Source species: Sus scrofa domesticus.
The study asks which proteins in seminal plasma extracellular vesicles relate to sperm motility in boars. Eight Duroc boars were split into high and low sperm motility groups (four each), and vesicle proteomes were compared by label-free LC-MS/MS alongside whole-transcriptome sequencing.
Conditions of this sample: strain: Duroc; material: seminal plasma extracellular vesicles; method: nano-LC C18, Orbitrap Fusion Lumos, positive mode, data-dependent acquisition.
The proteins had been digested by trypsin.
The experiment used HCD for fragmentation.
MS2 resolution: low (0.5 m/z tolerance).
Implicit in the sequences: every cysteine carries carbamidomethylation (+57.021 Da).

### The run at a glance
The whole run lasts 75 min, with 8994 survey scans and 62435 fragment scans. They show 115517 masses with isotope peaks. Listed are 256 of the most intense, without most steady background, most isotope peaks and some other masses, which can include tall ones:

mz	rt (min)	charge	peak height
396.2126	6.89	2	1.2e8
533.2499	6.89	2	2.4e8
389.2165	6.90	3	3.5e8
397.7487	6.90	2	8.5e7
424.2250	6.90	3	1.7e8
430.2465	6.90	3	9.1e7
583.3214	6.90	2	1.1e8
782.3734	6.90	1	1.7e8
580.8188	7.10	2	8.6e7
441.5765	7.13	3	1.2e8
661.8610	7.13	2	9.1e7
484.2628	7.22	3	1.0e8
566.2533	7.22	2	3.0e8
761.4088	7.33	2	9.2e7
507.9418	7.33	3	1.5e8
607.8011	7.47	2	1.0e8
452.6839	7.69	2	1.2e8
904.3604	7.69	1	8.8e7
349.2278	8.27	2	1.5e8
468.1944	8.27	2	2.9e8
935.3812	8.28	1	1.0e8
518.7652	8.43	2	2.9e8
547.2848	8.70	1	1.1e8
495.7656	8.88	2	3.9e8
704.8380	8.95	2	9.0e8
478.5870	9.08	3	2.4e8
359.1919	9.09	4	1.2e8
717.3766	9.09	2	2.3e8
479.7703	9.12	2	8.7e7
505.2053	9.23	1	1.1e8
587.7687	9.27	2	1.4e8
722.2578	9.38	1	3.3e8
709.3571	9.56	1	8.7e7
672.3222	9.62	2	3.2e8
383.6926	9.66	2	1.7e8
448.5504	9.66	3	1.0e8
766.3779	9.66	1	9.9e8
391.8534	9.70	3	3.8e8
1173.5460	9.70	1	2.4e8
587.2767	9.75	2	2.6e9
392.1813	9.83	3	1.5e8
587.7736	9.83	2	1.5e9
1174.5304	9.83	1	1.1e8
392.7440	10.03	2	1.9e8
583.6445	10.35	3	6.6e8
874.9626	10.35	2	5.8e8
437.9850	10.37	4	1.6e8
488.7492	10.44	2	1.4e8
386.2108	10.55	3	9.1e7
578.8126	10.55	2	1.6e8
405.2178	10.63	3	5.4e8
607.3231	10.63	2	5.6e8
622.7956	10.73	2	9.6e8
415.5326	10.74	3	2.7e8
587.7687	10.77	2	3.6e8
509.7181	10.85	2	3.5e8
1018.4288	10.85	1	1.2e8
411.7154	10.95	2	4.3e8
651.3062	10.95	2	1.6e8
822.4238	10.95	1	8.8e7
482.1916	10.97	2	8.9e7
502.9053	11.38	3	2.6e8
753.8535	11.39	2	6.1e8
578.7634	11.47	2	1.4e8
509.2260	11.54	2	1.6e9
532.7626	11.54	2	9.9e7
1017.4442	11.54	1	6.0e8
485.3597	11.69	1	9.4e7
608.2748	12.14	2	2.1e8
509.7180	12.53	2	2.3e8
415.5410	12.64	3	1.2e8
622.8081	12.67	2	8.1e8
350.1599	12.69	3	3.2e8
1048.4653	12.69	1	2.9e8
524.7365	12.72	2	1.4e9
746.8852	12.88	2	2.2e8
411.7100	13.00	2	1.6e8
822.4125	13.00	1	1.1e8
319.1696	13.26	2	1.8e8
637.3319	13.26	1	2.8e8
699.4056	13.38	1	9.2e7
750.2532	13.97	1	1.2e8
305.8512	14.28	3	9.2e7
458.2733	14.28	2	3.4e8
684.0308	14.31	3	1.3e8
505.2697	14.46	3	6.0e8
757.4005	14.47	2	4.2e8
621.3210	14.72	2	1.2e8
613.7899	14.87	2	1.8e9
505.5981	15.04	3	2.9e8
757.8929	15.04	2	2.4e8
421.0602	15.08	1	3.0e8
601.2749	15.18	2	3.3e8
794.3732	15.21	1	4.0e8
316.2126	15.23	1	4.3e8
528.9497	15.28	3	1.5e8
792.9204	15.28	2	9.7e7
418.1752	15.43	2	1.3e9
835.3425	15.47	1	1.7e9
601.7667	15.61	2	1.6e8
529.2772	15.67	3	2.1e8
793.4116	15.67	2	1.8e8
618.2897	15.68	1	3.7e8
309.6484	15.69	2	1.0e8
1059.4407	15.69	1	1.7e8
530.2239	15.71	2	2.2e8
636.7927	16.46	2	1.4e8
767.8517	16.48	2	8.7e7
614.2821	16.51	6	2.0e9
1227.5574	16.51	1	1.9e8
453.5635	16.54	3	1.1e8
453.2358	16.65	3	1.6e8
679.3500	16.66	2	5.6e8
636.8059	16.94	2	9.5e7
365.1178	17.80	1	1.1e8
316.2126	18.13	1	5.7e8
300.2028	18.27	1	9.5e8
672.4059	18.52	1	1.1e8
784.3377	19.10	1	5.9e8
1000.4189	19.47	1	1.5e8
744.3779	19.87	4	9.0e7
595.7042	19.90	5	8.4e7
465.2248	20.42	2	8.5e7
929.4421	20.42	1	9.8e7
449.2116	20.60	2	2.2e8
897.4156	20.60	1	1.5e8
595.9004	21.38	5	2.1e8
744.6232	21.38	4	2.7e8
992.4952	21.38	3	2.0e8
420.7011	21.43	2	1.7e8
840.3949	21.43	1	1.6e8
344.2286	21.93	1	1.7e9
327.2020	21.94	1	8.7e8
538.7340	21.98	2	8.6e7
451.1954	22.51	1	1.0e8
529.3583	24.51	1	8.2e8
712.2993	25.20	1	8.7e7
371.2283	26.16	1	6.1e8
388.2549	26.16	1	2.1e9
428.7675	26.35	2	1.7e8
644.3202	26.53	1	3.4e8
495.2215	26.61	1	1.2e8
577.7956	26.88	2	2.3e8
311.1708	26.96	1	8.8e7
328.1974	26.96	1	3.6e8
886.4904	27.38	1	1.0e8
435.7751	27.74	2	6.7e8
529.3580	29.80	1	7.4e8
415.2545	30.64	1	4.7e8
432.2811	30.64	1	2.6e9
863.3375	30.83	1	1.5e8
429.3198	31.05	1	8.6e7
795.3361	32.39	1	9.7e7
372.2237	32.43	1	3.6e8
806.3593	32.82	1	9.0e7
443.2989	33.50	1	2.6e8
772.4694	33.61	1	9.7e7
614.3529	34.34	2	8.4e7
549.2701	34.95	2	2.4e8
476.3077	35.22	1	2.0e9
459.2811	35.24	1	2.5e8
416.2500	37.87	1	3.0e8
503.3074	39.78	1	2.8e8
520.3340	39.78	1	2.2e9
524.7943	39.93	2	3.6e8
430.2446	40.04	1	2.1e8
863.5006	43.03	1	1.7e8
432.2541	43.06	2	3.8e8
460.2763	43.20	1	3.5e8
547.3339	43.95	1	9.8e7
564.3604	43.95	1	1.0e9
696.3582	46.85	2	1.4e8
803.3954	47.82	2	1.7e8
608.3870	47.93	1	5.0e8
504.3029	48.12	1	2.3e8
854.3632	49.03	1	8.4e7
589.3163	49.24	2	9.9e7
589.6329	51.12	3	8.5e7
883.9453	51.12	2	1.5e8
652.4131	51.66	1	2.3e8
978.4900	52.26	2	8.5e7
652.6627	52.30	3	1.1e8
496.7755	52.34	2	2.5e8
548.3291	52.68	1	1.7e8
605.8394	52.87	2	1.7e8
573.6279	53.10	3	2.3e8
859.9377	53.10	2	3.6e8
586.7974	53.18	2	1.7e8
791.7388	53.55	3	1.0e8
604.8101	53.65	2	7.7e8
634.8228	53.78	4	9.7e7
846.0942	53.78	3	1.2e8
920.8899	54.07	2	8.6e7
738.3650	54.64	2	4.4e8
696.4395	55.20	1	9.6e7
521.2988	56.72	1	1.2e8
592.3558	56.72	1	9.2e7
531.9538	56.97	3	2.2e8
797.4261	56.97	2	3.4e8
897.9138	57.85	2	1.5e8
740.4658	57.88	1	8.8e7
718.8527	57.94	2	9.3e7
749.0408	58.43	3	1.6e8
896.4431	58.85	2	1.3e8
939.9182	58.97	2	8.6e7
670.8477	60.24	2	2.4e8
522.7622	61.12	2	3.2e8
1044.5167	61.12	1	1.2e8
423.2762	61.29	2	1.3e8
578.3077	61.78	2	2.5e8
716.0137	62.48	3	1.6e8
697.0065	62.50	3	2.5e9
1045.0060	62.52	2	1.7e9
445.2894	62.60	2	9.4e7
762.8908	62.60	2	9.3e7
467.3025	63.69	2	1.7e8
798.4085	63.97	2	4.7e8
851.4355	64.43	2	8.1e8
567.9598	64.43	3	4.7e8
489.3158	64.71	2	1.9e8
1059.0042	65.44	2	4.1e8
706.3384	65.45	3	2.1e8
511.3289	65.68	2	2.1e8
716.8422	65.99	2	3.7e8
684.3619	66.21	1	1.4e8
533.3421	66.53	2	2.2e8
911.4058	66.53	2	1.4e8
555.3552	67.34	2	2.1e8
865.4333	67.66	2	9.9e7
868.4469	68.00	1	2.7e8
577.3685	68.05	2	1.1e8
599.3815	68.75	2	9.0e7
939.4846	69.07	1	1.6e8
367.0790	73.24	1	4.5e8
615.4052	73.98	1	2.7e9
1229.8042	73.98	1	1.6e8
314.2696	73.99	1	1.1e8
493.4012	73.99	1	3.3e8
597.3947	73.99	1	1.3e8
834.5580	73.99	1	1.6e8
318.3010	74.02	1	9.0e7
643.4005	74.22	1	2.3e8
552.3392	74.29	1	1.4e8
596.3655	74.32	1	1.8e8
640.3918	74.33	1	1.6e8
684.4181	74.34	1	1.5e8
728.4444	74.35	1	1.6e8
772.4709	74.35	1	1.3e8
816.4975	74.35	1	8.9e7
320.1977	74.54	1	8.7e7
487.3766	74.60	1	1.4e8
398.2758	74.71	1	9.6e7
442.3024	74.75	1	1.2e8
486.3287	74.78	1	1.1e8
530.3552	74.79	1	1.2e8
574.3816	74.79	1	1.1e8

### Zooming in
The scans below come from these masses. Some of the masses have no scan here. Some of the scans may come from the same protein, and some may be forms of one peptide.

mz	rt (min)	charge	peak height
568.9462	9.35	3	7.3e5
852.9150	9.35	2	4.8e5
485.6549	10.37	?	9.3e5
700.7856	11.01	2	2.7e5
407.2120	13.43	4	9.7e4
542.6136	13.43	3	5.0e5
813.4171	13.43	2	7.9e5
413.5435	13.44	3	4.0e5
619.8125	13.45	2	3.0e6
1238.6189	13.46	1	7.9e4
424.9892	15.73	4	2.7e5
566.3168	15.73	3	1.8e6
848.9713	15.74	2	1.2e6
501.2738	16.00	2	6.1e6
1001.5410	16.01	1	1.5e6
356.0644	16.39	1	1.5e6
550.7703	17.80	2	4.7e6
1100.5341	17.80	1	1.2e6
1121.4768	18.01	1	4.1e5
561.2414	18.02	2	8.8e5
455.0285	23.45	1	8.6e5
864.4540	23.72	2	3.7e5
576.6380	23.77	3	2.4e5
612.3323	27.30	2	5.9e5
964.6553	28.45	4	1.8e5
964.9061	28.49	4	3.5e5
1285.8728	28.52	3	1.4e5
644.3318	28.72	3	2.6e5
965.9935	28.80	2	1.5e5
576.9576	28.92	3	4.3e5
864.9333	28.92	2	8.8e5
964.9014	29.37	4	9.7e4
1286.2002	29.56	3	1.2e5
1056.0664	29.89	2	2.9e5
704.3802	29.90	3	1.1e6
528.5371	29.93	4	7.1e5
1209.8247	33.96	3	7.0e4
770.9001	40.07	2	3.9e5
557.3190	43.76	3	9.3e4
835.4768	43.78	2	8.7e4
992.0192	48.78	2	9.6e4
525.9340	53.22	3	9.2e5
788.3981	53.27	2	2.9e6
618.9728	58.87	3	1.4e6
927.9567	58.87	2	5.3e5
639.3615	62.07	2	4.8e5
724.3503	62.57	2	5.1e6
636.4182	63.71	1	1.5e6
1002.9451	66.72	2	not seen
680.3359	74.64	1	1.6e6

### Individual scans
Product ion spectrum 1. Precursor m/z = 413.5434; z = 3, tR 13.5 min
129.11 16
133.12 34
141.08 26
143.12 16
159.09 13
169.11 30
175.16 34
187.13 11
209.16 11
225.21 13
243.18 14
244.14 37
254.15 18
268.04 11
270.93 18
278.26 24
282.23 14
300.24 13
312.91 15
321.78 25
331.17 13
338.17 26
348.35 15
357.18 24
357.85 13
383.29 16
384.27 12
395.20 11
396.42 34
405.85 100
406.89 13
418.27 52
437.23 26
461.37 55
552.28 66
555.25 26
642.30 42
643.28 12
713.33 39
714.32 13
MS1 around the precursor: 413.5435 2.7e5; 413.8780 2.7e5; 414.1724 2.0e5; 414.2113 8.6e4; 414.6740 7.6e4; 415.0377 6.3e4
Putative peptide: EGLEPASHSGVR (secure, 99%)
Annotated peaks: [(159.09, "a2"), (169.11, "b2-H2O"), (175.16, "y1"), (187.13, "b2"), (278.26, "y5++"), (300.24, "b3"), (321.78, "y6++"), (331.17, "y3"), (357.18, "y7++"), (405.85, "y8++"), (418.27, "y4"), (555.25, "y5"), (642.30, "y6"), (643.28, "y6 M+1"), (713.33, "y7"), (714.32, "y7 M+1")]

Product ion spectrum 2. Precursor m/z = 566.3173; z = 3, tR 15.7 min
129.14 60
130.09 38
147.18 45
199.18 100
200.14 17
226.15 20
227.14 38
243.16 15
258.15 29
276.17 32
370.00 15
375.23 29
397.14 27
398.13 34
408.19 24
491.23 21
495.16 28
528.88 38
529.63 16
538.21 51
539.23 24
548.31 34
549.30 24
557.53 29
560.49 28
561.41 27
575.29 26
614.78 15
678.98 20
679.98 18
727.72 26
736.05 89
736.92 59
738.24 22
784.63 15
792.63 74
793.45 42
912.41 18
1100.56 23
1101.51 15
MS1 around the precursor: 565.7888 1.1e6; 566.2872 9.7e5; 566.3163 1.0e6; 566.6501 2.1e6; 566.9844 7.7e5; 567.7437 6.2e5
Putative peptide: ILNKKTCTYTVVEK (secure, 99%)
Annotated peaks: [(129.14, "y1-H2O"), (147.18, "y1"), (199.18, "a2"), (227.14, "b2"), (258.15, "y2-H2O"), (276.17, "y2"), (370.00, "y6++"), (375.23, "y3"), (491.23, "y12+++ or y8-H2O++"), (528.88, "y13+++"), (560.49, "prec-H2O+++"), (575.29, "y5"), (614.78, "y10++"), (678.98, "y11++"), (736.05, "y12++"), (792.63, "y13++"), (1100.56, "y9"), (1101.51, "y9 M+1")]

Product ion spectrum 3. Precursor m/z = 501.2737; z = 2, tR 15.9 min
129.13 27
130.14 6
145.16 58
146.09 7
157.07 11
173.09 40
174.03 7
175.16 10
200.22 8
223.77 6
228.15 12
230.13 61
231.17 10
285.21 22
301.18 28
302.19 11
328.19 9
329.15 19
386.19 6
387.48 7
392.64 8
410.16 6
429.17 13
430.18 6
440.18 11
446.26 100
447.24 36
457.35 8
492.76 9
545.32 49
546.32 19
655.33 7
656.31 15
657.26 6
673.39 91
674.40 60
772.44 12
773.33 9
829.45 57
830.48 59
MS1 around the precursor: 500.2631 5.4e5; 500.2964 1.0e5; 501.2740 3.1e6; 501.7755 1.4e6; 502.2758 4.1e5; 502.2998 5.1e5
Putative peptide: TAGVQVPSSR (secure, 99%)
Annotated peaks: [(145.16, "a2"), (157.07, "y1-H2O"), (173.09, "b2"), (175.16, "y1"), (230.13, "b3"), (301.18, "a4"), (328.19, "y6-H2O++"), (329.15, "b4"), (429.17, "y4-NH3 or a5"), (440.18, "b5-NH3"), (446.26, "y4"), (447.24, "y4 M+1"), (457.35, "b5"), (545.32, "y5"), (546.32, "y5 M+1"), (655.33, "y6-H2O"), (656.31, "y6-NH3"), (657.26, "y6-NH3 M+1"), (673.39, "y6"), (772.44, "y7"), (829.45, "y8")]

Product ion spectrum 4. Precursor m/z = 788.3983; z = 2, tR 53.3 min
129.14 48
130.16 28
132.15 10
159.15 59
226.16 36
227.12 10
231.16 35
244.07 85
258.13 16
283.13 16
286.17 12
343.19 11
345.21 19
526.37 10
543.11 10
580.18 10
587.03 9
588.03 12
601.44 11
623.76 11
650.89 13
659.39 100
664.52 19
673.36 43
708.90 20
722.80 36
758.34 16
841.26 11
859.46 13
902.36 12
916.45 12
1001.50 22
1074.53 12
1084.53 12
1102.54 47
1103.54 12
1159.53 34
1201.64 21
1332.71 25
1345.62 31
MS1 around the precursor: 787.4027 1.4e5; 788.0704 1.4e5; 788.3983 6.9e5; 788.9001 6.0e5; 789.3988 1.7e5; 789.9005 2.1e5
Putative peptide: KDPGKTCDVTGWVL (secure, 99%)
Annotated peaks: [(132.15, "y1"), (159.15, "Imm-W"), (226.16, "b2-H2O"), (231.16, "y2"), (244.07, "b2"), (526.37, "b5"), (673.36, "b12++"), (722.80, "b13++"), (902.36, "b8"), (1001.50, "b9"), (1074.53, "a10"), (1084.53, "b10-H2O"), (1102.54, "b10"), (1103.54, "b10 M+1"), (1159.53, "b11"), (1332.71, "y12"), (1345.62, "b12")]

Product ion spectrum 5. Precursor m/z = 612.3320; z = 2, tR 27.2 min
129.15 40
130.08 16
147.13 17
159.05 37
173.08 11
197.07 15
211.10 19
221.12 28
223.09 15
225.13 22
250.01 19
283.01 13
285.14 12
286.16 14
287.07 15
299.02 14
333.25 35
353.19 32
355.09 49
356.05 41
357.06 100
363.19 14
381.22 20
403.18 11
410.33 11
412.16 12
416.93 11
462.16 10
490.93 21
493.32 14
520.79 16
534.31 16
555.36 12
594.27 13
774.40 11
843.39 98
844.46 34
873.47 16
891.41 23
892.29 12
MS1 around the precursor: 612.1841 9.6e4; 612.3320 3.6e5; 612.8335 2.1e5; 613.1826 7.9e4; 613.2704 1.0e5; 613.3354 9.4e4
Putative peptide: GVSHPLNSVWK (secure, 99%)
Annotated peaks: [(129.15, "a2"), (147.13, "y1"), (159.05, "Imm-W"), (333.25, "y2"), (353.19, "a4 or b7++"), (363.19, "b4-H2O"), (381.22, "b4"), (490.93, "y8++"), (534.31, "y9++"), (774.40, "b8-H2O"), (843.39, "y7"), (844.46, "y7 M+1"), (873.47, "b9-H2O"), (891.41, "b9"), (892.29, "b9 M+1")]

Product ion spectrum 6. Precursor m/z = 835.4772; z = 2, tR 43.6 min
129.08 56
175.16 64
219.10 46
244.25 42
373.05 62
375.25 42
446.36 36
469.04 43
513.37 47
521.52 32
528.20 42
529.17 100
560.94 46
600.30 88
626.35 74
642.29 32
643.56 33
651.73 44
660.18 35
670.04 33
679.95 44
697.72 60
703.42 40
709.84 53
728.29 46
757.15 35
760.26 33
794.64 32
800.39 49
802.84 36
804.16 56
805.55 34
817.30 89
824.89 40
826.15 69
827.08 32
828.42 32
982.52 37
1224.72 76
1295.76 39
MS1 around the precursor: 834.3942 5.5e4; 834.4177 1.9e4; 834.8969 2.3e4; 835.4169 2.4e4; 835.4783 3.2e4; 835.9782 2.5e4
Putative peptide: VFQANQENLPILKR (secure, 99%)
Annotated peaks: [(175.16, "y1"), (219.10, "a2"), (375.25, "b3"), (446.36, "b4"), (529.17, "y4"), (626.35, "y5"), (817.30, "b7"), (826.15, "prec-H2O++"), (982.52, "y8"), (1224.72, "y10"), (1295.76, "y11")]

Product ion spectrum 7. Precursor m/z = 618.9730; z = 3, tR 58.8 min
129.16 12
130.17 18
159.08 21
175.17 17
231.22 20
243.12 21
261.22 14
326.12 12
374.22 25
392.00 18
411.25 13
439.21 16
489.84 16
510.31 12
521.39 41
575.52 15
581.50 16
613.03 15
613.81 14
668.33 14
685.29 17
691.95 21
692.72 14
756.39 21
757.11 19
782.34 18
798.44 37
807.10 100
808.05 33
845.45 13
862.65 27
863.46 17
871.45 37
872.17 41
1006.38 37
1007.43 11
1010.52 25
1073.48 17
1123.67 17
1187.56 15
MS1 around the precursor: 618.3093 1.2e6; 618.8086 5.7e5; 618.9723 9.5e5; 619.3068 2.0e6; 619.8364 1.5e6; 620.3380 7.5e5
Putative peptide: (ac)-AETEERSLDNFFAKR (secure, 99%)
Annotated peaks: [(175.17, "y1"), (243.12, "b2"), (261.22, "y4++"), (326.12, "b3-H2O"), (374.22, "y3"), (392.00, "y6++"), (521.39, "y4"), (581.50, "y14+++"), (613.03, "prec-H2O+++"), (691.95, "y11++"), (756.39, "y12++"), (782.34, "y6"), (807.10, "y13++"), (845.45, "b7"), (862.65, "y14-H2O++"), (871.45, "y14++"), (1010.52, "y8"), (1073.48, "b9"), (1187.56, "b10")]

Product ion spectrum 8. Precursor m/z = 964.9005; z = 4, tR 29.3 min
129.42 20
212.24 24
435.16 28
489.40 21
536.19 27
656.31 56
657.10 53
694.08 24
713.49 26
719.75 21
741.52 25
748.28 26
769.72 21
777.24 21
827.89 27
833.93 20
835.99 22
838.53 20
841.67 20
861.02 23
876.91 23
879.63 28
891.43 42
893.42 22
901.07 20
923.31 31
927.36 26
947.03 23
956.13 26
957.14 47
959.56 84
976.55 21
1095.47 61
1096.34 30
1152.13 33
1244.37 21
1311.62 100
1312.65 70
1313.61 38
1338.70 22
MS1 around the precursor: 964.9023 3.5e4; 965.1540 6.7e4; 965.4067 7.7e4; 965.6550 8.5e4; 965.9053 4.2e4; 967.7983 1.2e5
Putative peptide: TKDCEECTCGQDAISCCNTAAIPTGYDTNKCQK (probable, 90%)
Annotated peaks: [(212.24, "b2-H2O"), (435.16, "y3"), (656.31, "y11++"), (748.28, "y13++"), (891.43, "y16++"), (893.42, "y7"), (923.31, "b7"), (1095.47, "b18++ or y19++"), (1244.37, "y22++"), (1311.62, "y11"), (1312.65, "y11 M+1")]

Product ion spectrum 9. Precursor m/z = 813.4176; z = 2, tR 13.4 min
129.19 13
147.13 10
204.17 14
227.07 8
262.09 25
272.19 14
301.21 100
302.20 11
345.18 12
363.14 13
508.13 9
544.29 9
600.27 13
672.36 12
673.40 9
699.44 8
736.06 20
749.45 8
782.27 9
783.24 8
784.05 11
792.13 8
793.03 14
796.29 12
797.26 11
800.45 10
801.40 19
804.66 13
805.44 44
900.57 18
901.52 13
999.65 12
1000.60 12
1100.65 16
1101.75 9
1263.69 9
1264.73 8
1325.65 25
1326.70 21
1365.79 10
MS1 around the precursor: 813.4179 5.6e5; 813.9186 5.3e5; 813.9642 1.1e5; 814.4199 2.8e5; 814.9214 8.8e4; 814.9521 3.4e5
Putative peptide: TCTYTVVEKKDPGK (secure, 99%)
Annotated peaks: [(129.19, "y1-H2O"), (147.13, "y1"), (204.17, "y2"), (262.09, "b2"), (301.21, "y3"), (345.18, "b3-H2O"), (363.14, "b3"), (508.13, "b4-H2O"), (544.29, "y5"), (672.36, "y6"), (801.40, "y7"), (804.66, "prec-H2O++"), (900.57, "y8"), (901.52, "y8 M+1"), (999.65, "y9"), (1100.65, "y10"), (1101.75, "y10 M+1"), (1263.69, "y11"), (1264.73, "y11 M+1"), (1325.65, "b11"), (1326.70, "b11 M+1")]

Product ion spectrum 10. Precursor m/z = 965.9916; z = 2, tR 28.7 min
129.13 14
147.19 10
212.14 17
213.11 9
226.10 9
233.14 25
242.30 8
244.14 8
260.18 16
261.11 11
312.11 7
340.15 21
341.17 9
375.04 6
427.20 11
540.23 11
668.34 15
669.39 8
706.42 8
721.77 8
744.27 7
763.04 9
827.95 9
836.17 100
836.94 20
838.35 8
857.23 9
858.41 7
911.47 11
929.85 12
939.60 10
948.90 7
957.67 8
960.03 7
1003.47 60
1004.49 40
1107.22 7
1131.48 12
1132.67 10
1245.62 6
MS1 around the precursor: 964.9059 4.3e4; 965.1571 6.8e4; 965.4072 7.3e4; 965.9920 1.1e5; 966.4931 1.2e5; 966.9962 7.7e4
Putative peptide: FIPNQSLKPNECQDLK (probable, 90%)
Annotated peaks: [(129.13, "y1-H2O"), (147.19, "y1"), (233.14, "a2"), (242.30, "y2-H2O"), (244.14, "b2-NH3"), (260.18, "y2"), (261.11, "b2"), (340.15, "b3-H2O"), (375.04, "y3"), (836.17, "y14++"), (911.47, "b8-NH3"), (1003.47, "y8"), (1004.49, "y8 M+1"), (1131.48, "y9"), (1132.67, "y9 M+1")]

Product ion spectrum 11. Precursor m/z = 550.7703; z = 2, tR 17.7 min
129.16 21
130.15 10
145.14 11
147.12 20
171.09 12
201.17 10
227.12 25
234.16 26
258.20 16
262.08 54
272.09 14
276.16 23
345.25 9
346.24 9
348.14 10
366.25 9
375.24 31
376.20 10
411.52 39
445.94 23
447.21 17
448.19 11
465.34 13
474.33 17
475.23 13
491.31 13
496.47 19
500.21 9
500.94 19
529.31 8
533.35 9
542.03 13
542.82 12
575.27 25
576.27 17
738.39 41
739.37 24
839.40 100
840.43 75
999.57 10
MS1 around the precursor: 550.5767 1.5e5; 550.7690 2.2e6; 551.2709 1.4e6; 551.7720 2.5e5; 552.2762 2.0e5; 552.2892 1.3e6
Relative to scan 9, this peptide measures about 525.29 Da lighter. The peaks in common include scan 9's b2 and y1. Moved by the same mass: that scan's y7 to 276.16 (y2 here), y8 to 375.24 (y3 here), y9 to 474.33 (y4 here), y10 to 575.27 (y5 here), y11 to 738.39 (y6 here).
Putative peptide: TCTYTVVEK (secure, 99%)
Annotated peaks: [(129.16, "y1-H2O"), (147.12, "y1"), (234.16, "a2"), (258.20, "y2-H2O"), (262.08, "b2"), (276.16, "y2"), (375.24, "y3"), (376.20, "y3 M+1"), (474.33, "y4"), (500.21, "y8++"), (542.03, "prec-H2O++"), (575.27, "y5"), (738.39, "y6"), (739.37, "y6 M+1"), (839.40, "y7"), (999.57, "y8")]

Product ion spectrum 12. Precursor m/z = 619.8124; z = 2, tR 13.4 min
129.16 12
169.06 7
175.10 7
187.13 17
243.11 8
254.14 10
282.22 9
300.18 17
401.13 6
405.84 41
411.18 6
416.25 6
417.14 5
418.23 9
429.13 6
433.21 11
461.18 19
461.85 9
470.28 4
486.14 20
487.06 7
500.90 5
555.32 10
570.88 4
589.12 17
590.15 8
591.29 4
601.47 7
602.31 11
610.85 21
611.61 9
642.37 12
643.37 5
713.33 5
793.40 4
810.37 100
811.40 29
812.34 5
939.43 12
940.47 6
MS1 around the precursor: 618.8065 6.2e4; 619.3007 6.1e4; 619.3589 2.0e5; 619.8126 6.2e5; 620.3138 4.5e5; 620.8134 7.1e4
Same neutral mass as scan 1, in a different charge state and at about the same time. Recurring here: that scan's b2, b3, y1, y4, y5, y6, y7 and y8++.
Putative peptide: EGLEPASHSGVR (secure, 99%)
Annotated peaks: [(169.06, "b2-H2O"), (175.10, "y1"), (187.13, "b2"), (282.22, "b3-H2O"), (300.18, "b3"), (405.84, "y8++"), (411.18, "b4-H2O"), (418.23, "y4"), (429.13, "b4"), (470.28, "y9++"), (555.32, "y5"), (610.85, "prec-H2O++"), (642.37, "y6"), (643.37, "y6 M+1"), (713.33, "y7"), (810.37, "y8"), (811.40, "y8 M+1"), (939.43, "y9"), (940.47, "y9 M+1")]

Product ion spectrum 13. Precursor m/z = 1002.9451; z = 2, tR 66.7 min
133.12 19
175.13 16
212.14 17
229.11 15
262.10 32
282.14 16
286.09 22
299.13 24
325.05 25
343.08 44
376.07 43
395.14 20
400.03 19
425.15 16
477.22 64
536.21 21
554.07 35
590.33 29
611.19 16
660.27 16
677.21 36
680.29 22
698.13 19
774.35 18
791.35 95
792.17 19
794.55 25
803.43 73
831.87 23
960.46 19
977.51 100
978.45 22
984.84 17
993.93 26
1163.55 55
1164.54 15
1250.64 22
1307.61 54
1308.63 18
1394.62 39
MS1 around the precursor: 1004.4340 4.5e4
Putative peptide: (ac)-ADGGGPGGSGSWWNSLTNSR (secure, 99%)
Annotated peaks: [(175.13, "y1"), (229.11, "b2"), (262.10, "y2"), (286.09, "b3"), (325.05, "b4-H2O"), (343.08, "b4"), (376.07, "y3"), (400.03, "b5"), (477.22, "y4"), (536.21, "b7-H2O"), (554.07, "b7"), (590.33, "y5"), (611.19, "b8"), (660.27, "y6-NH3"), (677.21, "y6"), (680.29, "b9-H2O"), (698.13, "b9 or y12++"), (774.35, "y7-NH3"), (791.35, "y7"), (792.17, "y7 M+1"), (794.55, "y15-H2O++"), (803.43, "y15++"), (831.87, "y16++"), (960.46, "y8-NH3"), (977.51, "y8"), (978.45, "y8 M+1"), (993.93, "prec-H2O++"), (1163.55, "y9"), (1164.54, "y9 M+1"), (1250.64, "y10"), (1307.61, "y11"), (1308.63, "y11 M+1"), (1394.62, "y12")]

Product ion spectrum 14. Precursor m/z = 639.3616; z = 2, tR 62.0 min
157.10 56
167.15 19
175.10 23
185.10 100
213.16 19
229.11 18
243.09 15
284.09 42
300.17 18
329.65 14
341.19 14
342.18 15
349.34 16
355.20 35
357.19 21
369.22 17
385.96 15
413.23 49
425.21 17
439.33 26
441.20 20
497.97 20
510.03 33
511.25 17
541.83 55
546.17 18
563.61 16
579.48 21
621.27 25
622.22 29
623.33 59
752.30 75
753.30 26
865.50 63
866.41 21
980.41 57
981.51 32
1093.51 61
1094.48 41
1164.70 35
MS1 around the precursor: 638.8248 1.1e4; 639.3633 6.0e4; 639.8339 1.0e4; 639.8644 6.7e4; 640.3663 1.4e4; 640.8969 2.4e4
Putative peptide: LALDIEIATYR (secure, 98%)
Annotated peaks: [(157.10, "a2 or y1-H2O"), (167.15, "b2-H2O"), (175.10, "y1"), (185.10, "b2"), (413.23, "b4"), (439.33, "y3"), (510.03, "y4"), (623.33, "y5"), (752.30, "y6"), (753.30, "y6 M+1"), (865.50, "y7"), (866.41, "y7 M+1"), (980.41, "y8"), (981.51, "y8 M+1"), (1093.51, "y9"), (1094.48, "y9 M+1"), (1164.70, "y10")]

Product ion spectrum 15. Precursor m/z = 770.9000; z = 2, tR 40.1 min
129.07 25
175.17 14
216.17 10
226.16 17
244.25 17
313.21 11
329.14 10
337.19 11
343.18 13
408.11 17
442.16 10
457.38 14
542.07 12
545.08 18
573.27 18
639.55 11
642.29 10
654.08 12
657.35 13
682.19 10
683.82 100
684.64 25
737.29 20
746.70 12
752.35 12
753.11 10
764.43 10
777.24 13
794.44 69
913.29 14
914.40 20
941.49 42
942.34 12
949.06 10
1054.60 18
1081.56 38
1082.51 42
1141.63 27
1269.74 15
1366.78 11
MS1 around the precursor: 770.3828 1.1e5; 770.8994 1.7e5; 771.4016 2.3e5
Putative peptide: SSPGASLFGPHSIAGR (secure, 99%)
Annotated peaks: [(175.17, "y1 or b2"), (244.25, "a3"), (329.14, "b4"), (683.82, "y14++ or b15++"), (737.29, "y7"), (794.44, "y8"), (941.49, "y9"), (942.34, "y9 M+1"), (1054.60, "y10"), (1141.63, "y11"), (1269.74, "y13"), (1366.78, "y14")]

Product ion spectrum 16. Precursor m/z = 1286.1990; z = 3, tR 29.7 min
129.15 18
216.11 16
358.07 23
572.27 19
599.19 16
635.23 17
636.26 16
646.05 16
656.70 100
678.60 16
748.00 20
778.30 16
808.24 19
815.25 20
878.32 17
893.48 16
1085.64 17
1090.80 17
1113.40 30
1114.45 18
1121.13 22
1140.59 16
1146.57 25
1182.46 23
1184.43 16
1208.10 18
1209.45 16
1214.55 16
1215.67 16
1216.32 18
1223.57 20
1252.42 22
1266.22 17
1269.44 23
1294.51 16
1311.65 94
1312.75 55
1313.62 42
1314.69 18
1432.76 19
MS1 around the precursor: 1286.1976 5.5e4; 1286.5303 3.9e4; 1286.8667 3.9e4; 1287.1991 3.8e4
The same neutral mass as scan 8, at another charge and at about the same time. Recurring here: scan 8's y7, y11 and y11++.
Putative peptide: TKDCEECTCGQDAISCCNTAAIPTGYDTNKCQK (probable, 90%)
Annotated peaks: [(129.15, "y1-H2O"), (656.70, "y11++"), (778.30, "y6"), (878.32, "b15++"), (893.48, "y7"), (1113.40, "y9"), (1114.45, "y9 M+1"), (1184.43, "b9"), (1208.10, "b21-H2O++"), (1214.55, "y10"), (1294.51, "y11-NH3"), (1311.65, "y11"), (1312.75, "y11 M+1")]

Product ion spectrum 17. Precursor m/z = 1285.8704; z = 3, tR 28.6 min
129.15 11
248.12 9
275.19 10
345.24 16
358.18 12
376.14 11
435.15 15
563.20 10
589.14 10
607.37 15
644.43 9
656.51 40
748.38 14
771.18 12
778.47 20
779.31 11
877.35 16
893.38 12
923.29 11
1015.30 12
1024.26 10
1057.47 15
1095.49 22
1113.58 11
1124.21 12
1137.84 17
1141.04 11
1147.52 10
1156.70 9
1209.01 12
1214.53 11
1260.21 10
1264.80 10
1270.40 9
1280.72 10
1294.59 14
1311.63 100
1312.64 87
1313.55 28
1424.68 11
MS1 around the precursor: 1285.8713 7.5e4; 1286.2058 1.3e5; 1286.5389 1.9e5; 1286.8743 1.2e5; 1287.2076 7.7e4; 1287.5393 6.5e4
Putative peptide: TKDCEECTCGQNAISCCNTAAIPTGYDTNKCQK (probable, 90%)
Annotated peaks: [(129.15, "y1-H2O"), (275.19, "y2"), (345.24, "b3"), (435.15, "y3"), (563.20, "y4"), (656.51, "y11++"), (748.38, "y13++"), (778.47, "y6"), (779.31, "y6 M+1"), (893.38, "y7"), (923.29, "b7"), (1024.26, "b8"), (1113.58, "y9"), (1214.53, "y10"), (1294.59, "y11-NH3"), (1311.63, "y11"), (1312.64, "y11 M+1"), (1424.68, "y12")]

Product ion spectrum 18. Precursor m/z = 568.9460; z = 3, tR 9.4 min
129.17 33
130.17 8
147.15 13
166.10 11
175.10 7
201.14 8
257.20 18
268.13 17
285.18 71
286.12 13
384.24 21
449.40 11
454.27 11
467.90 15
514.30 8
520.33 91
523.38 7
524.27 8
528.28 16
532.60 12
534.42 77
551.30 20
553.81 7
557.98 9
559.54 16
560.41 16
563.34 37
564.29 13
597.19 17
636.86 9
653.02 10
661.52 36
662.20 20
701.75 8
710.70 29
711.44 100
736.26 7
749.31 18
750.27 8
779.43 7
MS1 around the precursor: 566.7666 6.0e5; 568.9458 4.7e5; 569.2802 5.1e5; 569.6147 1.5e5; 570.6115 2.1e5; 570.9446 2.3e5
Putative peptide: FHVEEEGKGKDASGSK (secure, 99%)
Annotated peaks: [(129.17, "y1-H2O"), (147.15, "y1"), (257.20, "a2 or b4++"), (285.18, "b2"), (384.24, "b3"), (449.40, "y5"), (467.90, "y10++"), (520.33, "b15+++ or y15+++"), (523.38, "y11-H2O++"), (532.60, "y11++"), (563.34, "prec-H2O+++"), (564.29, "y6"), (597.19, "y12++"), (661.52, "y13++"), (701.75, "y14-H2O++"), (736.26, "b14++"), (749.31, "y8"), (750.27, "y8 M+1"), (779.43, "y15++")]

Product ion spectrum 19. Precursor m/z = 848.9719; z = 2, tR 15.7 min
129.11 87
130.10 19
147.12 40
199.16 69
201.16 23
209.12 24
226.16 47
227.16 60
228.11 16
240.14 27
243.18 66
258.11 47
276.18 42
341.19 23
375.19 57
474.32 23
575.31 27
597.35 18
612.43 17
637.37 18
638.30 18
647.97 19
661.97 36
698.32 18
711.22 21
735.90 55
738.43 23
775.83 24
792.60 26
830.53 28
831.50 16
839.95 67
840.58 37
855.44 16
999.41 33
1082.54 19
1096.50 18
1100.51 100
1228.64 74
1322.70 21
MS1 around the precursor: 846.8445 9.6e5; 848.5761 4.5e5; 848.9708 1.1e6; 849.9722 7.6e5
Same neutral mass as scan 2, at another charge and at about the same time. The peaks in common include scan 2's b2, y1, y2, y3, y5, y9, y12++ and y13++.
Putative peptide: ILNKKTCTYTVVEK (secure, 99%)
Annotated peaks: [(129.11, "y1-H2O"), (147.12, "y1"), (199.16, "a2"), (209.12, "b2-H2O"), (227.16, "b2"), (258.11, "y2-H2O"), (276.18, "y2"), (341.19, "b3"), (375.19, "y3"), (474.32, "y4"), (575.31, "y5"), (597.35, "b5"), (612.43, "b10++"), (661.97, "b11++"), (698.32, "b6"), (735.90, "y12++"), (738.43, "y6"), (775.83, "b13++"), (792.60, "y13++"), (830.53, "a7"), (839.95, "prec-H2O++"), (999.41, "y8"), (1082.54, "y9-H2O"), (1100.51, "y9"), (1228.64, "y10"), (1322.70, "b11")]

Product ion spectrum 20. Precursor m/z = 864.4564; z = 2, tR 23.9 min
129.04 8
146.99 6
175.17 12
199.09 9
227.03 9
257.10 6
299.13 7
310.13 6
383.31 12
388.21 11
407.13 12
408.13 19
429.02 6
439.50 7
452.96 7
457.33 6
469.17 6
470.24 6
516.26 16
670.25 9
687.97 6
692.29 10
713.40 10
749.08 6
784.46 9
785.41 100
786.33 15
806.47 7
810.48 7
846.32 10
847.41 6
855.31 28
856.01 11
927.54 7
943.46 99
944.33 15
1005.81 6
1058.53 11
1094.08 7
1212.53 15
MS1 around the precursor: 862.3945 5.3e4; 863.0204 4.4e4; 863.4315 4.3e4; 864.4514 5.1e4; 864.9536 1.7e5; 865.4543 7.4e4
Putative peptide: IIRSAEDPSQDIVER (secure, 99%)
Annotated peaks: [(175.17, "y1"), (199.09, "a2"), (227.03, "b2"), (383.31, "b3"), (516.26, "y4"), (670.25, "b6"), (785.41, "b7"), (786.33, "b7 M+1"), (846.32, "y7"), (847.41, "y7 M+1"), (855.31, "prec-H2O++"), (943.46, "y8"), (944.33, "y8 M+1"), (1058.53, "y9"), (1212.53, "b11")]

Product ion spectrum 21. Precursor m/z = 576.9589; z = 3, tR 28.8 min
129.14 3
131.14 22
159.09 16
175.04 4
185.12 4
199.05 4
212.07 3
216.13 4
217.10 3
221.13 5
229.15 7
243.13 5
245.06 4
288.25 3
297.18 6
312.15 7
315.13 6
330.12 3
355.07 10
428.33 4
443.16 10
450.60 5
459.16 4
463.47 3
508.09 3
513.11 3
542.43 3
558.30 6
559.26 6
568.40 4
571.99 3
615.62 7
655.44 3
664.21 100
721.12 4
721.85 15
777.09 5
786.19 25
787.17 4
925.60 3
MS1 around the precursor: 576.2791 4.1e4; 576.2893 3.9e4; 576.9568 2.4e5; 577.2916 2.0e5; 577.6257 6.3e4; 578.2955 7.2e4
Putative peptide: SAEDPSQDIVERNIR (secure, 99%)
Annotated peaks: [(131.14, "a2"), (159.09, "b2"), (175.04, "y1"), (443.16, "y11+++"), (558.30, "y4"), (571.99, "y9++"), (664.21, "b12++ or y11++"), (786.19, "y13++ or y6")]

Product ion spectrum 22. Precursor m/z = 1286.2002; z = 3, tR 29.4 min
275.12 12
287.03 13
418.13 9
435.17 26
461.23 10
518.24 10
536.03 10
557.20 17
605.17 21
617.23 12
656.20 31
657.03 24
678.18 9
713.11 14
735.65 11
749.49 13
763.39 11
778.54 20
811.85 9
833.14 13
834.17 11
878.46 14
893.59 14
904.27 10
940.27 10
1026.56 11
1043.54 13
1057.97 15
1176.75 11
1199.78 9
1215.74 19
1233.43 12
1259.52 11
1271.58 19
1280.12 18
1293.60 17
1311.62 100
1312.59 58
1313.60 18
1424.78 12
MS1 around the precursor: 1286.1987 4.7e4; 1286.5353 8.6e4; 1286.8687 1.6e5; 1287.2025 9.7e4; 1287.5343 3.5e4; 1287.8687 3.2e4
The same precursor as scan 16 and at about the same time. Shared peaks include scan 16's b15++, y7, y11 and y11++.
Putative peptide: TKDCEECTCGQDAISCCNTAAIPTGYDTNKCQK (probable, 90%)
Annotated peaks: [(275.12, "y2"), (418.13, "y3-NH3"), (435.17, "y3"), (617.23, "b5-NH3"), (656.20, "y11++"), (713.11, "y12++"), (763.39, "b6"), (778.54, "y6 or b13++"), (878.46, "b15++"), (893.59, "y7"), (1293.60, "y11-H2O"), (1311.62, "y11"), (1312.59, "y11 M+1"), (1424.78, "y12")]

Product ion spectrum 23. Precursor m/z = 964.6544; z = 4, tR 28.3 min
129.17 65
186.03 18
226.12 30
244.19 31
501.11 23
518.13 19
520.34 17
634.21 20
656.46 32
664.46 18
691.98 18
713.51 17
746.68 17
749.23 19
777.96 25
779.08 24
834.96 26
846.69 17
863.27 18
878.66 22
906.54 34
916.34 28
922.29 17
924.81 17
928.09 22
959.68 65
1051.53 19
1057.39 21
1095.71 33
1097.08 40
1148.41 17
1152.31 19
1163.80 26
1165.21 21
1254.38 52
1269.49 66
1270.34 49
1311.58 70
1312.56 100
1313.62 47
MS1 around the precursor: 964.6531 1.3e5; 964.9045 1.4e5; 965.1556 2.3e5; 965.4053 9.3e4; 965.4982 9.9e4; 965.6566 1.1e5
Putative peptide: TKDCEECTCGQNAISCCNTAAIPTGYDTNKCQK (uncertain, 60%); or something else (uncertain, 40%)
Annotated peaks: [(129.17, "y1-H2O"), (634.21, "b5"), (656.46, "y11++"), (777.96, "b13++"), (1051.53, "y18++"), (1311.58, "y11"), (1312.56, "b23-H2O++")]

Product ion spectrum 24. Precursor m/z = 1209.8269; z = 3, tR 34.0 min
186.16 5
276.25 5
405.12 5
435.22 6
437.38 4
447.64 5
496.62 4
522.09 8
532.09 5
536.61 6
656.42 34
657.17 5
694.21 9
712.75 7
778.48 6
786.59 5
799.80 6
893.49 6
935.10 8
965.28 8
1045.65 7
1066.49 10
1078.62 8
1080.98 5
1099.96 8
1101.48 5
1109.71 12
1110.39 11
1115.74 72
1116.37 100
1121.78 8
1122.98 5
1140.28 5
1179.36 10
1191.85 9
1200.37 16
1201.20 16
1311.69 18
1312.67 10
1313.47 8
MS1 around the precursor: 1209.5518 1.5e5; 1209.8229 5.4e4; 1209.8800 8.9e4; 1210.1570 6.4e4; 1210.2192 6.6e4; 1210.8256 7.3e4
Compared with scan 8, the neutral mass is about 229.11 Da lighter. Shared peaks include that scan's y3, y7, y11 and y11++. Moved by the same mass: scan 8's b7 to 694.21 (b5 here).
Putative peptide: DCEECTCGQDAISCCNTAAIPTGYDTNKCQK (uncertain, 60%); or DCEECTCGQNAISCCNTAAIPTGYDTNKCQK at M+1 (outside chance, 30%)
The evidence is split between these peptides.
Annotated peaks (first sequence): [(276.25, "b2"), (405.12, "b3"), (435.22, "y3"), (656.42, "y11++"), (694.21, "b5"), (778.48, "y6"), (893.49, "y7"), (1140.28, "b9"), (1311.69, "y11"), (1312.67, "y11 M+1")]

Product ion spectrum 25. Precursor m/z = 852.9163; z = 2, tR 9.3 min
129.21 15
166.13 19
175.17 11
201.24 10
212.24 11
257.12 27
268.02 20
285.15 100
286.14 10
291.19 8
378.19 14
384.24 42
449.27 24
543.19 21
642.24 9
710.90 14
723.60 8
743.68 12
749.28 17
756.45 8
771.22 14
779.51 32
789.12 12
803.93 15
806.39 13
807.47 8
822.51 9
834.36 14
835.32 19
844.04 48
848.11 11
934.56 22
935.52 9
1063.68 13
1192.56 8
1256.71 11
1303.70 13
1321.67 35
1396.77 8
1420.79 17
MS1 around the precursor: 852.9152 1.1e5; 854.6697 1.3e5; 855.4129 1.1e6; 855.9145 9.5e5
The same neutral mass as scan 18, in a different charge state and at about the same time. Recurring here: scan 18's b2, b3, y5, y8 and y15++.
Putative peptide: FHVEEEGKGKDASGSK (secure, 99%)
Annotated peaks: [(129.21, "y1-H2O"), (257.12, "a2"), (285.15, "b2"), (291.19, "y3"), (378.19, "y4"), (384.24, "b3"), (449.27, "y5"), (642.24, "b5"), (710.90, "y14++"), (749.28, "y8"), (771.22, "b6"), (779.51, "y15++"), (844.04, "prec-H2O++"), (934.56, "y10"), (935.52, "y10 M+1"), (1063.68, "y11"), (1192.56, "y12"), (1256.71, "b11"), (1303.70, "y13-H2O"), (1321.67, "y13"), (1396.77, "b13-H2O"), (1420.79, "y14")]

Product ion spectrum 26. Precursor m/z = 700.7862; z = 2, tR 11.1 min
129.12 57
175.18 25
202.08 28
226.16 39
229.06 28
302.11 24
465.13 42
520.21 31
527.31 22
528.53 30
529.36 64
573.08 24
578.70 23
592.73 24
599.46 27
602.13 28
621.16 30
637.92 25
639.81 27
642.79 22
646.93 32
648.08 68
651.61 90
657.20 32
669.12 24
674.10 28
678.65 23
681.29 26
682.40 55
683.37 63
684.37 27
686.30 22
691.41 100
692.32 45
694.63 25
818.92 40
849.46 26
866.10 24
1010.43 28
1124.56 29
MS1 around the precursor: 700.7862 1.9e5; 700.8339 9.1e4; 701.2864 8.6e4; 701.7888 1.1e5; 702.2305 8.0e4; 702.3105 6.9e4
Putative peptide: SGGGGGRFSSCGGGGGS (probable, 85%); or something else (outside chance, 15%)
Annotated peaks: [(202.08, "b3"), (529.36, "b7"), (657.20, "y16++"), (691.41, "prec-H2O++"), (1010.43, "b11"), (1124.56, "b13")]

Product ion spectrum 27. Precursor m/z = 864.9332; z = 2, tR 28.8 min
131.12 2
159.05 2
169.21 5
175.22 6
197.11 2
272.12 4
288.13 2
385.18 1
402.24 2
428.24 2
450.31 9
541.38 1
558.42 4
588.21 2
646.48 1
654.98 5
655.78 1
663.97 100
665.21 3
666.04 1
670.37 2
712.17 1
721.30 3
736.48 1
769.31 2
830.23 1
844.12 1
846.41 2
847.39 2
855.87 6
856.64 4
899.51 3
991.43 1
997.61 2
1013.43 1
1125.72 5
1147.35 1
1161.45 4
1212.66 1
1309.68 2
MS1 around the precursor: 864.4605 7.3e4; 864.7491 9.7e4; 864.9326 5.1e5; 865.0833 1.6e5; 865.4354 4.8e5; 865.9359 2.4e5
The same neutral mass as scan 21, in a different charge state and at about the same time. Recurring here: scan 21's b2, y1 and y4.
Putative peptide: SAEDPSQDIVERNIR (secure, 99%)
Annotated peaks: [(131.12, "a2"), (159.05, "b2"), (175.22, "y1"), (402.24, "y3"), (450.31, "y7++"), (558.42, "y4"), (654.98, "y11-H2O++"), (663.97, "y11++"), (855.87, "prec-H2O++"), (899.51, "y7"), (997.61, "y8-NH3"), (1125.72, "y9-NH3")]

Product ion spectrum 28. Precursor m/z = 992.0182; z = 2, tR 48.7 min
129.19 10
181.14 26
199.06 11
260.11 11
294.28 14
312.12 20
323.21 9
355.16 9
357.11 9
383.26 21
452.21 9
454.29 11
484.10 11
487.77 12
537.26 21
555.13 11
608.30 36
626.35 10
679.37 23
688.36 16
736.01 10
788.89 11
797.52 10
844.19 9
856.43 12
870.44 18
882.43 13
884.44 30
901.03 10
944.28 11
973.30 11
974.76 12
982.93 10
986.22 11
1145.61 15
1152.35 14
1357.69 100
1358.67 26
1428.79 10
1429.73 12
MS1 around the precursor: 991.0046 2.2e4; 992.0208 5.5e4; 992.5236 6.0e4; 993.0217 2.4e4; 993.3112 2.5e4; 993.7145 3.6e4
Putative peptide: AATPTLAPDCTPVNAATALK (probable, 90%)
Annotated peaks: [(260.11, "y2"), (323.21, "b4-H2O"), (537.26, "b6-H2O"), (555.13, "b6"), (608.30, "b7-H2O"), (626.35, "b7"), (679.37, "y13++"), (688.36, "y7"), (870.44, "y17++"), (884.44, "y9"), (982.93, "prec-H2O++"), (1145.61, "y11"), (1357.69, "y13"), (1358.67, "y13 M+1"), (1428.79, "y14")]

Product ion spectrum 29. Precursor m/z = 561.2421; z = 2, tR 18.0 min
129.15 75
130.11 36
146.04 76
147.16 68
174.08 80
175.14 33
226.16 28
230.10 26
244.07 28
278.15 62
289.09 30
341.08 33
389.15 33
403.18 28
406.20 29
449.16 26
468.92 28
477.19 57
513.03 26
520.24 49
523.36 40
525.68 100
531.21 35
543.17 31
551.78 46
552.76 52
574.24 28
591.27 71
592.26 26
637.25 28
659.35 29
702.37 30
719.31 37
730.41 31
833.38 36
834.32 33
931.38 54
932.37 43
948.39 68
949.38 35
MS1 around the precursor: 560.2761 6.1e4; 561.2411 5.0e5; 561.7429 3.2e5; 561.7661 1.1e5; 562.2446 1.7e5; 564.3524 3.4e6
Putative peptide: (ac)-MDNQNAQMK (secure, 99%)
Annotated peaks: [(129.15, "y1-H2O"), (146.04, "a1"), (174.08, "b1"), (278.15, "y2"), (289.09, "b2"), (403.18, "b3"), (406.20, "y3"), (477.19, "y4"), (513.03, "b4-H2O"), (531.21, "b4"), (574.24, "y5-NH3"), (591.27, "y5"), (592.26, "y5 M+1"), (719.31, "y6"), (833.38, "y7"), (948.39, "y8"), (949.38, "y8 M+1")]

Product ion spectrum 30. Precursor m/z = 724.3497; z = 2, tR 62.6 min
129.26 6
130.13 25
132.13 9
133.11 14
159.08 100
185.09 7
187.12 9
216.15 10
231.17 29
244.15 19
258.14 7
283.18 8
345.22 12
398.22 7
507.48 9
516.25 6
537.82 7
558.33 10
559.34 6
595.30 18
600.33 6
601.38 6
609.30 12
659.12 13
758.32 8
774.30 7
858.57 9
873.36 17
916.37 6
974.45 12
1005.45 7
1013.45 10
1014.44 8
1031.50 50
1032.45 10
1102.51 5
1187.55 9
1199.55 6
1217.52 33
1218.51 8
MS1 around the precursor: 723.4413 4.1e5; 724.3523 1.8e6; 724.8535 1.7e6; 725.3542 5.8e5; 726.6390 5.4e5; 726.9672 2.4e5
Against scan 4, the neutral mass is about 128.10 Da lighter. Recurring here: scan 4's y1 and y2. Shifted by that mass: scan 4's b5 to 398.22 (b4 here), b8 to 774.30 (b7 here), b9 to 873.36 (b8 here), b10 to 974.45 (b9 here), b11 to 1031.50 (b10 here).
Putative peptide: DPGKTCDVTGWVL (secure, 99%)
Annotated peaks: [(132.13, "y1"), (159.08, "Imm-W"), (185.09, "a2"), (231.17, "y2"), (398.22, "b4"), (516.25, "b10++"), (558.33, "y5-NH3"), (600.33, "b11-H2O++"), (609.30, "b11++ or y11-H2O++"), (774.30, "b7"), (873.36, "b8"), (974.45, "b9"), (1013.45, "b10-H2O"), (1031.50, "b10"), (1199.55, "b11-H2O"), (1217.52, "b11"), (1218.51, "b11 M+1")]

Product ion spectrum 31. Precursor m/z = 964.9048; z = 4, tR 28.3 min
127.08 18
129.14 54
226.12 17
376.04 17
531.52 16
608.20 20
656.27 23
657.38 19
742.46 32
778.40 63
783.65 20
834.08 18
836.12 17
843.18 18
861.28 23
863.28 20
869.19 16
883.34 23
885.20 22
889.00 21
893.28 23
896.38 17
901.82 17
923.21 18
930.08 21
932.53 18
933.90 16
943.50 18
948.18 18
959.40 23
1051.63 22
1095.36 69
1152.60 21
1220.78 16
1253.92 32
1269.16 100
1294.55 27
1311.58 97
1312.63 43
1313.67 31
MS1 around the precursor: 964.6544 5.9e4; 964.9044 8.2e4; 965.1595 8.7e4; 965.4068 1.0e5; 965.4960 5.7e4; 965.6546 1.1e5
Putative peptide: TKDCEECTCGQDAISCCNTAAIPTGYDTNKCQK (uncertain, 45%); or TKDCEECTCGQNAISCCNTAAIPTGYDTNKCQK at M+1 (uncertain, 40%)
The evidence is split between these peptides.
Annotated peaks (first sequence): [(129.14, "y1-H2O"), (656.27, "y11++"), (778.40, "y6"), (893.28, "y7"), (923.21, "b7"), (1051.63, "y18++"), (1095.36, "b18++ or y19++"), (1294.55, "y11-NH3"), (1311.58, "y11"), (1312.63, "y11 M+1")]

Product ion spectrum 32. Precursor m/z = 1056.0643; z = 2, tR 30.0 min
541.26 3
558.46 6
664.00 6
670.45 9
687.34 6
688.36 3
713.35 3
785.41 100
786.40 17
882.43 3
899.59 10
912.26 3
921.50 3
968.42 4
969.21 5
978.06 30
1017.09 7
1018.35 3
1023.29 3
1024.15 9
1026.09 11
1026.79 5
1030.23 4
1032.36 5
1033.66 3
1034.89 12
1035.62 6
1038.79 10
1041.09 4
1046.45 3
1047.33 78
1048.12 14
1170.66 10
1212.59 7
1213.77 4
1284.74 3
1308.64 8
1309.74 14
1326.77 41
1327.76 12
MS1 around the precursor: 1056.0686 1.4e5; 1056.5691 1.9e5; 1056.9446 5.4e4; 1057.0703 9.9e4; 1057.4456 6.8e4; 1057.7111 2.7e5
Against scan 20, the neutral mass is about 383.22 Da heavier. The peaks in common include that scan's b6 and b7. Shifted by that mass: scan 20's y1 to 558.46 (y4 here), y4 to 899.59 (y7 here), y8 to 1326.77 (y11 here).
Putative peptide: IIRSAEDPSQDIVERNIR (secure, 99%)
Annotated peaks: [(558.46, "y4"), (670.45, "b6"), (687.34, "y5"), (688.36, "y5 M+1"), (785.41, "b7"), (899.59, "y7"), (1047.33, "prec-H2O++"), (1309.74, "y11-NH3"), (1326.77, "y11"), (1327.76, "y11 M+1")]

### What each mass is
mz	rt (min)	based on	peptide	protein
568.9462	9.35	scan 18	FHVEEEGKGKDASGSK	PGK1
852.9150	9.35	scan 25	FHVEEEGKGKDASGSK	PGK1
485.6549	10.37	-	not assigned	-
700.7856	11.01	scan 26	SGGGGGRFSSCGGGGGS	KRT1 of Homo sapiens (or a close relative), a contaminant
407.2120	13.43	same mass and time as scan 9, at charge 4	TCTYTVVEKKDPGK	MSMB
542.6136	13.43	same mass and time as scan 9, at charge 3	TCTYTVVEKKDPGK	MSMB
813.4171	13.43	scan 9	TCTYTVVEKKDPGK	MSMB
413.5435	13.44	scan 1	EGLEPASHSGVR	B3GNT3
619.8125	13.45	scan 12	EGLEPASHSGVR	B3GNT3
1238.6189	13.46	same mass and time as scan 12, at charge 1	EGLEPASHSGVR	B3GNT3
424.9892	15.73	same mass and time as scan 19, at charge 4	ILNKKTCTYTVVEK	MSMB
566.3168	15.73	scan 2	ILNKKTCTYTVVEK	MSMB
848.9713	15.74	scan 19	ILNKKTCTYTVVEK	MSMB
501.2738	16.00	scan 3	TAGVQVPSSR	B3GNT3
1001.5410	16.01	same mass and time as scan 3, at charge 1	TAGVQVPSSR	B3GNT3
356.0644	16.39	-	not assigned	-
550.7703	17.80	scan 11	TCTYTVVEK	MSMB
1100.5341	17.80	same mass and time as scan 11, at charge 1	TCTYTVVEK	MSMB
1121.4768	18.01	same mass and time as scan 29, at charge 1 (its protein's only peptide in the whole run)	(ac)-MDNQNAQMK	Phospholipid scramblase (A0A8D2C112) (rests on one peptide)
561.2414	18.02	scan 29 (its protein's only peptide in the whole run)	(ac)-MDNQNAQMK	Phospholipid scramblase (A0A8D2C112) (rests on one peptide)
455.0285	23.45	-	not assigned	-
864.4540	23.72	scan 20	IIRSAEDPSQDIVER	JCHAIN
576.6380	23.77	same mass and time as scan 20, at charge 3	IIRSAEDPSQDIVER	JCHAIN
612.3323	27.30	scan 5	GVSHPLNSVWK	MSMB
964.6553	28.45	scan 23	TKDCEECTCGQNAISCCNTAAIPTGYDTNKCQK (uncertain)	MSMB, if the peptide is right
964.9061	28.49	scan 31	TKDCEECTCGQDAISCCNTAAIPTGYDTNKCQK (only a guess)	MSMB (or a close relative), if the peptide is right
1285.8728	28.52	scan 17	TKDCEECTCGQNAISCCNTAAIPTGYDTNKCQK	MSMB
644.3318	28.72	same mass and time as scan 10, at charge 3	FIPNQSLKPNECQDLK	MSMB
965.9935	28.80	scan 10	FIPNQSLKPNECQDLK	MSMB
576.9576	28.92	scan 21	SAEDPSQDIVERNIR	JCHAIN
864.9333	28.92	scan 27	SAEDPSQDIVERNIR	JCHAIN
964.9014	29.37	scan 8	TKDCEECTCGQDAISCCNTAAIPTGYDTNKCQK	MSMB (or a close relative)
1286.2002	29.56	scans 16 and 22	TKDCEECTCGQDAISCCNTAAIPTGYDTNKCQK	MSMB (or a close relative)
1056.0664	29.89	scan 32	IIRSAEDPSQDIVERNIR	JCHAIN
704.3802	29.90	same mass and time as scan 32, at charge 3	IIRSAEDPSQDIVERNIR	JCHAIN
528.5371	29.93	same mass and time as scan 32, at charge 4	IIRSAEDPSQDIVERNIR	JCHAIN
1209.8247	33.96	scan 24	DCEECTCGQDAISCCNTAAIPTGYDTNKCQK (uncertain)	-
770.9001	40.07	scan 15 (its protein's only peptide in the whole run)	SSPGASLFGPHSIAGR	SOD3 (rests on one peptide)
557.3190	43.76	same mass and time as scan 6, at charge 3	VFQANQENLPILKR	ATP1A1
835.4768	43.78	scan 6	VFQANQENLPILKR	ATP1A1
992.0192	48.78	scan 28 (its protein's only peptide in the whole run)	AATPTLAPDCTPVNAATALK	Actin filament-associated protein 1-like 2 (A0A8D1MTR5) (rests on one peptide)
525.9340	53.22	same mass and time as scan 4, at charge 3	KDPGKTCDVTGWVL	MSMB
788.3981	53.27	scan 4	KDPGKTCDVTGWVL	MSMB
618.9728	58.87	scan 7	(ac)-AETEERSLDNFFAKR	CDV3
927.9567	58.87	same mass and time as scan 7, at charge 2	(ac)-AETEERSLDNFFAKR	CDV3
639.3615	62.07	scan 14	LALDIEIATYR	KRT1 of Homo sapiens (or a close relative), a contaminant
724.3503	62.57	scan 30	DPGKTCDVTGWVL	MSMB
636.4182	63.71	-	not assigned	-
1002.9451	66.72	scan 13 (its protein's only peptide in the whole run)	(ac)-ADGGGPGGSGSWWNSLTNSR	PRR15 (rests on one peptide)
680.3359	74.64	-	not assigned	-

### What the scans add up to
- Scans 1, 3 and 12: 2 peptides of Hexosyltransferase (B3GNT3, A0A8D0USZ1). These scans cover residues 309-330 of its 374 residues.
- Scans 2, 4, 5, 8, 9, 10, 11, 16, 17, 19, 22 and 30: 9 peptides of Beta-microseminoprotein (MSMB, O02826). These scans cover residues 24-111 of its 111 residues. 1 of the peptides could also come from a close relative. Scans 23 and 31 may belong here too.
- Scans 14 and 26: 2 peptides of Keratin, type II cytoskeletal 1 (KRT1, P04264, Homo sapiens), a common contaminant. These scans cover residues 39-55 and 473-483 of its 644 residues.
- Scans 20, 21, 27 and 32: 3 peptides of Joining chain of multimeric IgA and IgM (JCHAIN, A0A8D0VP72). These scans cover residues 73-90 of its 186 residues.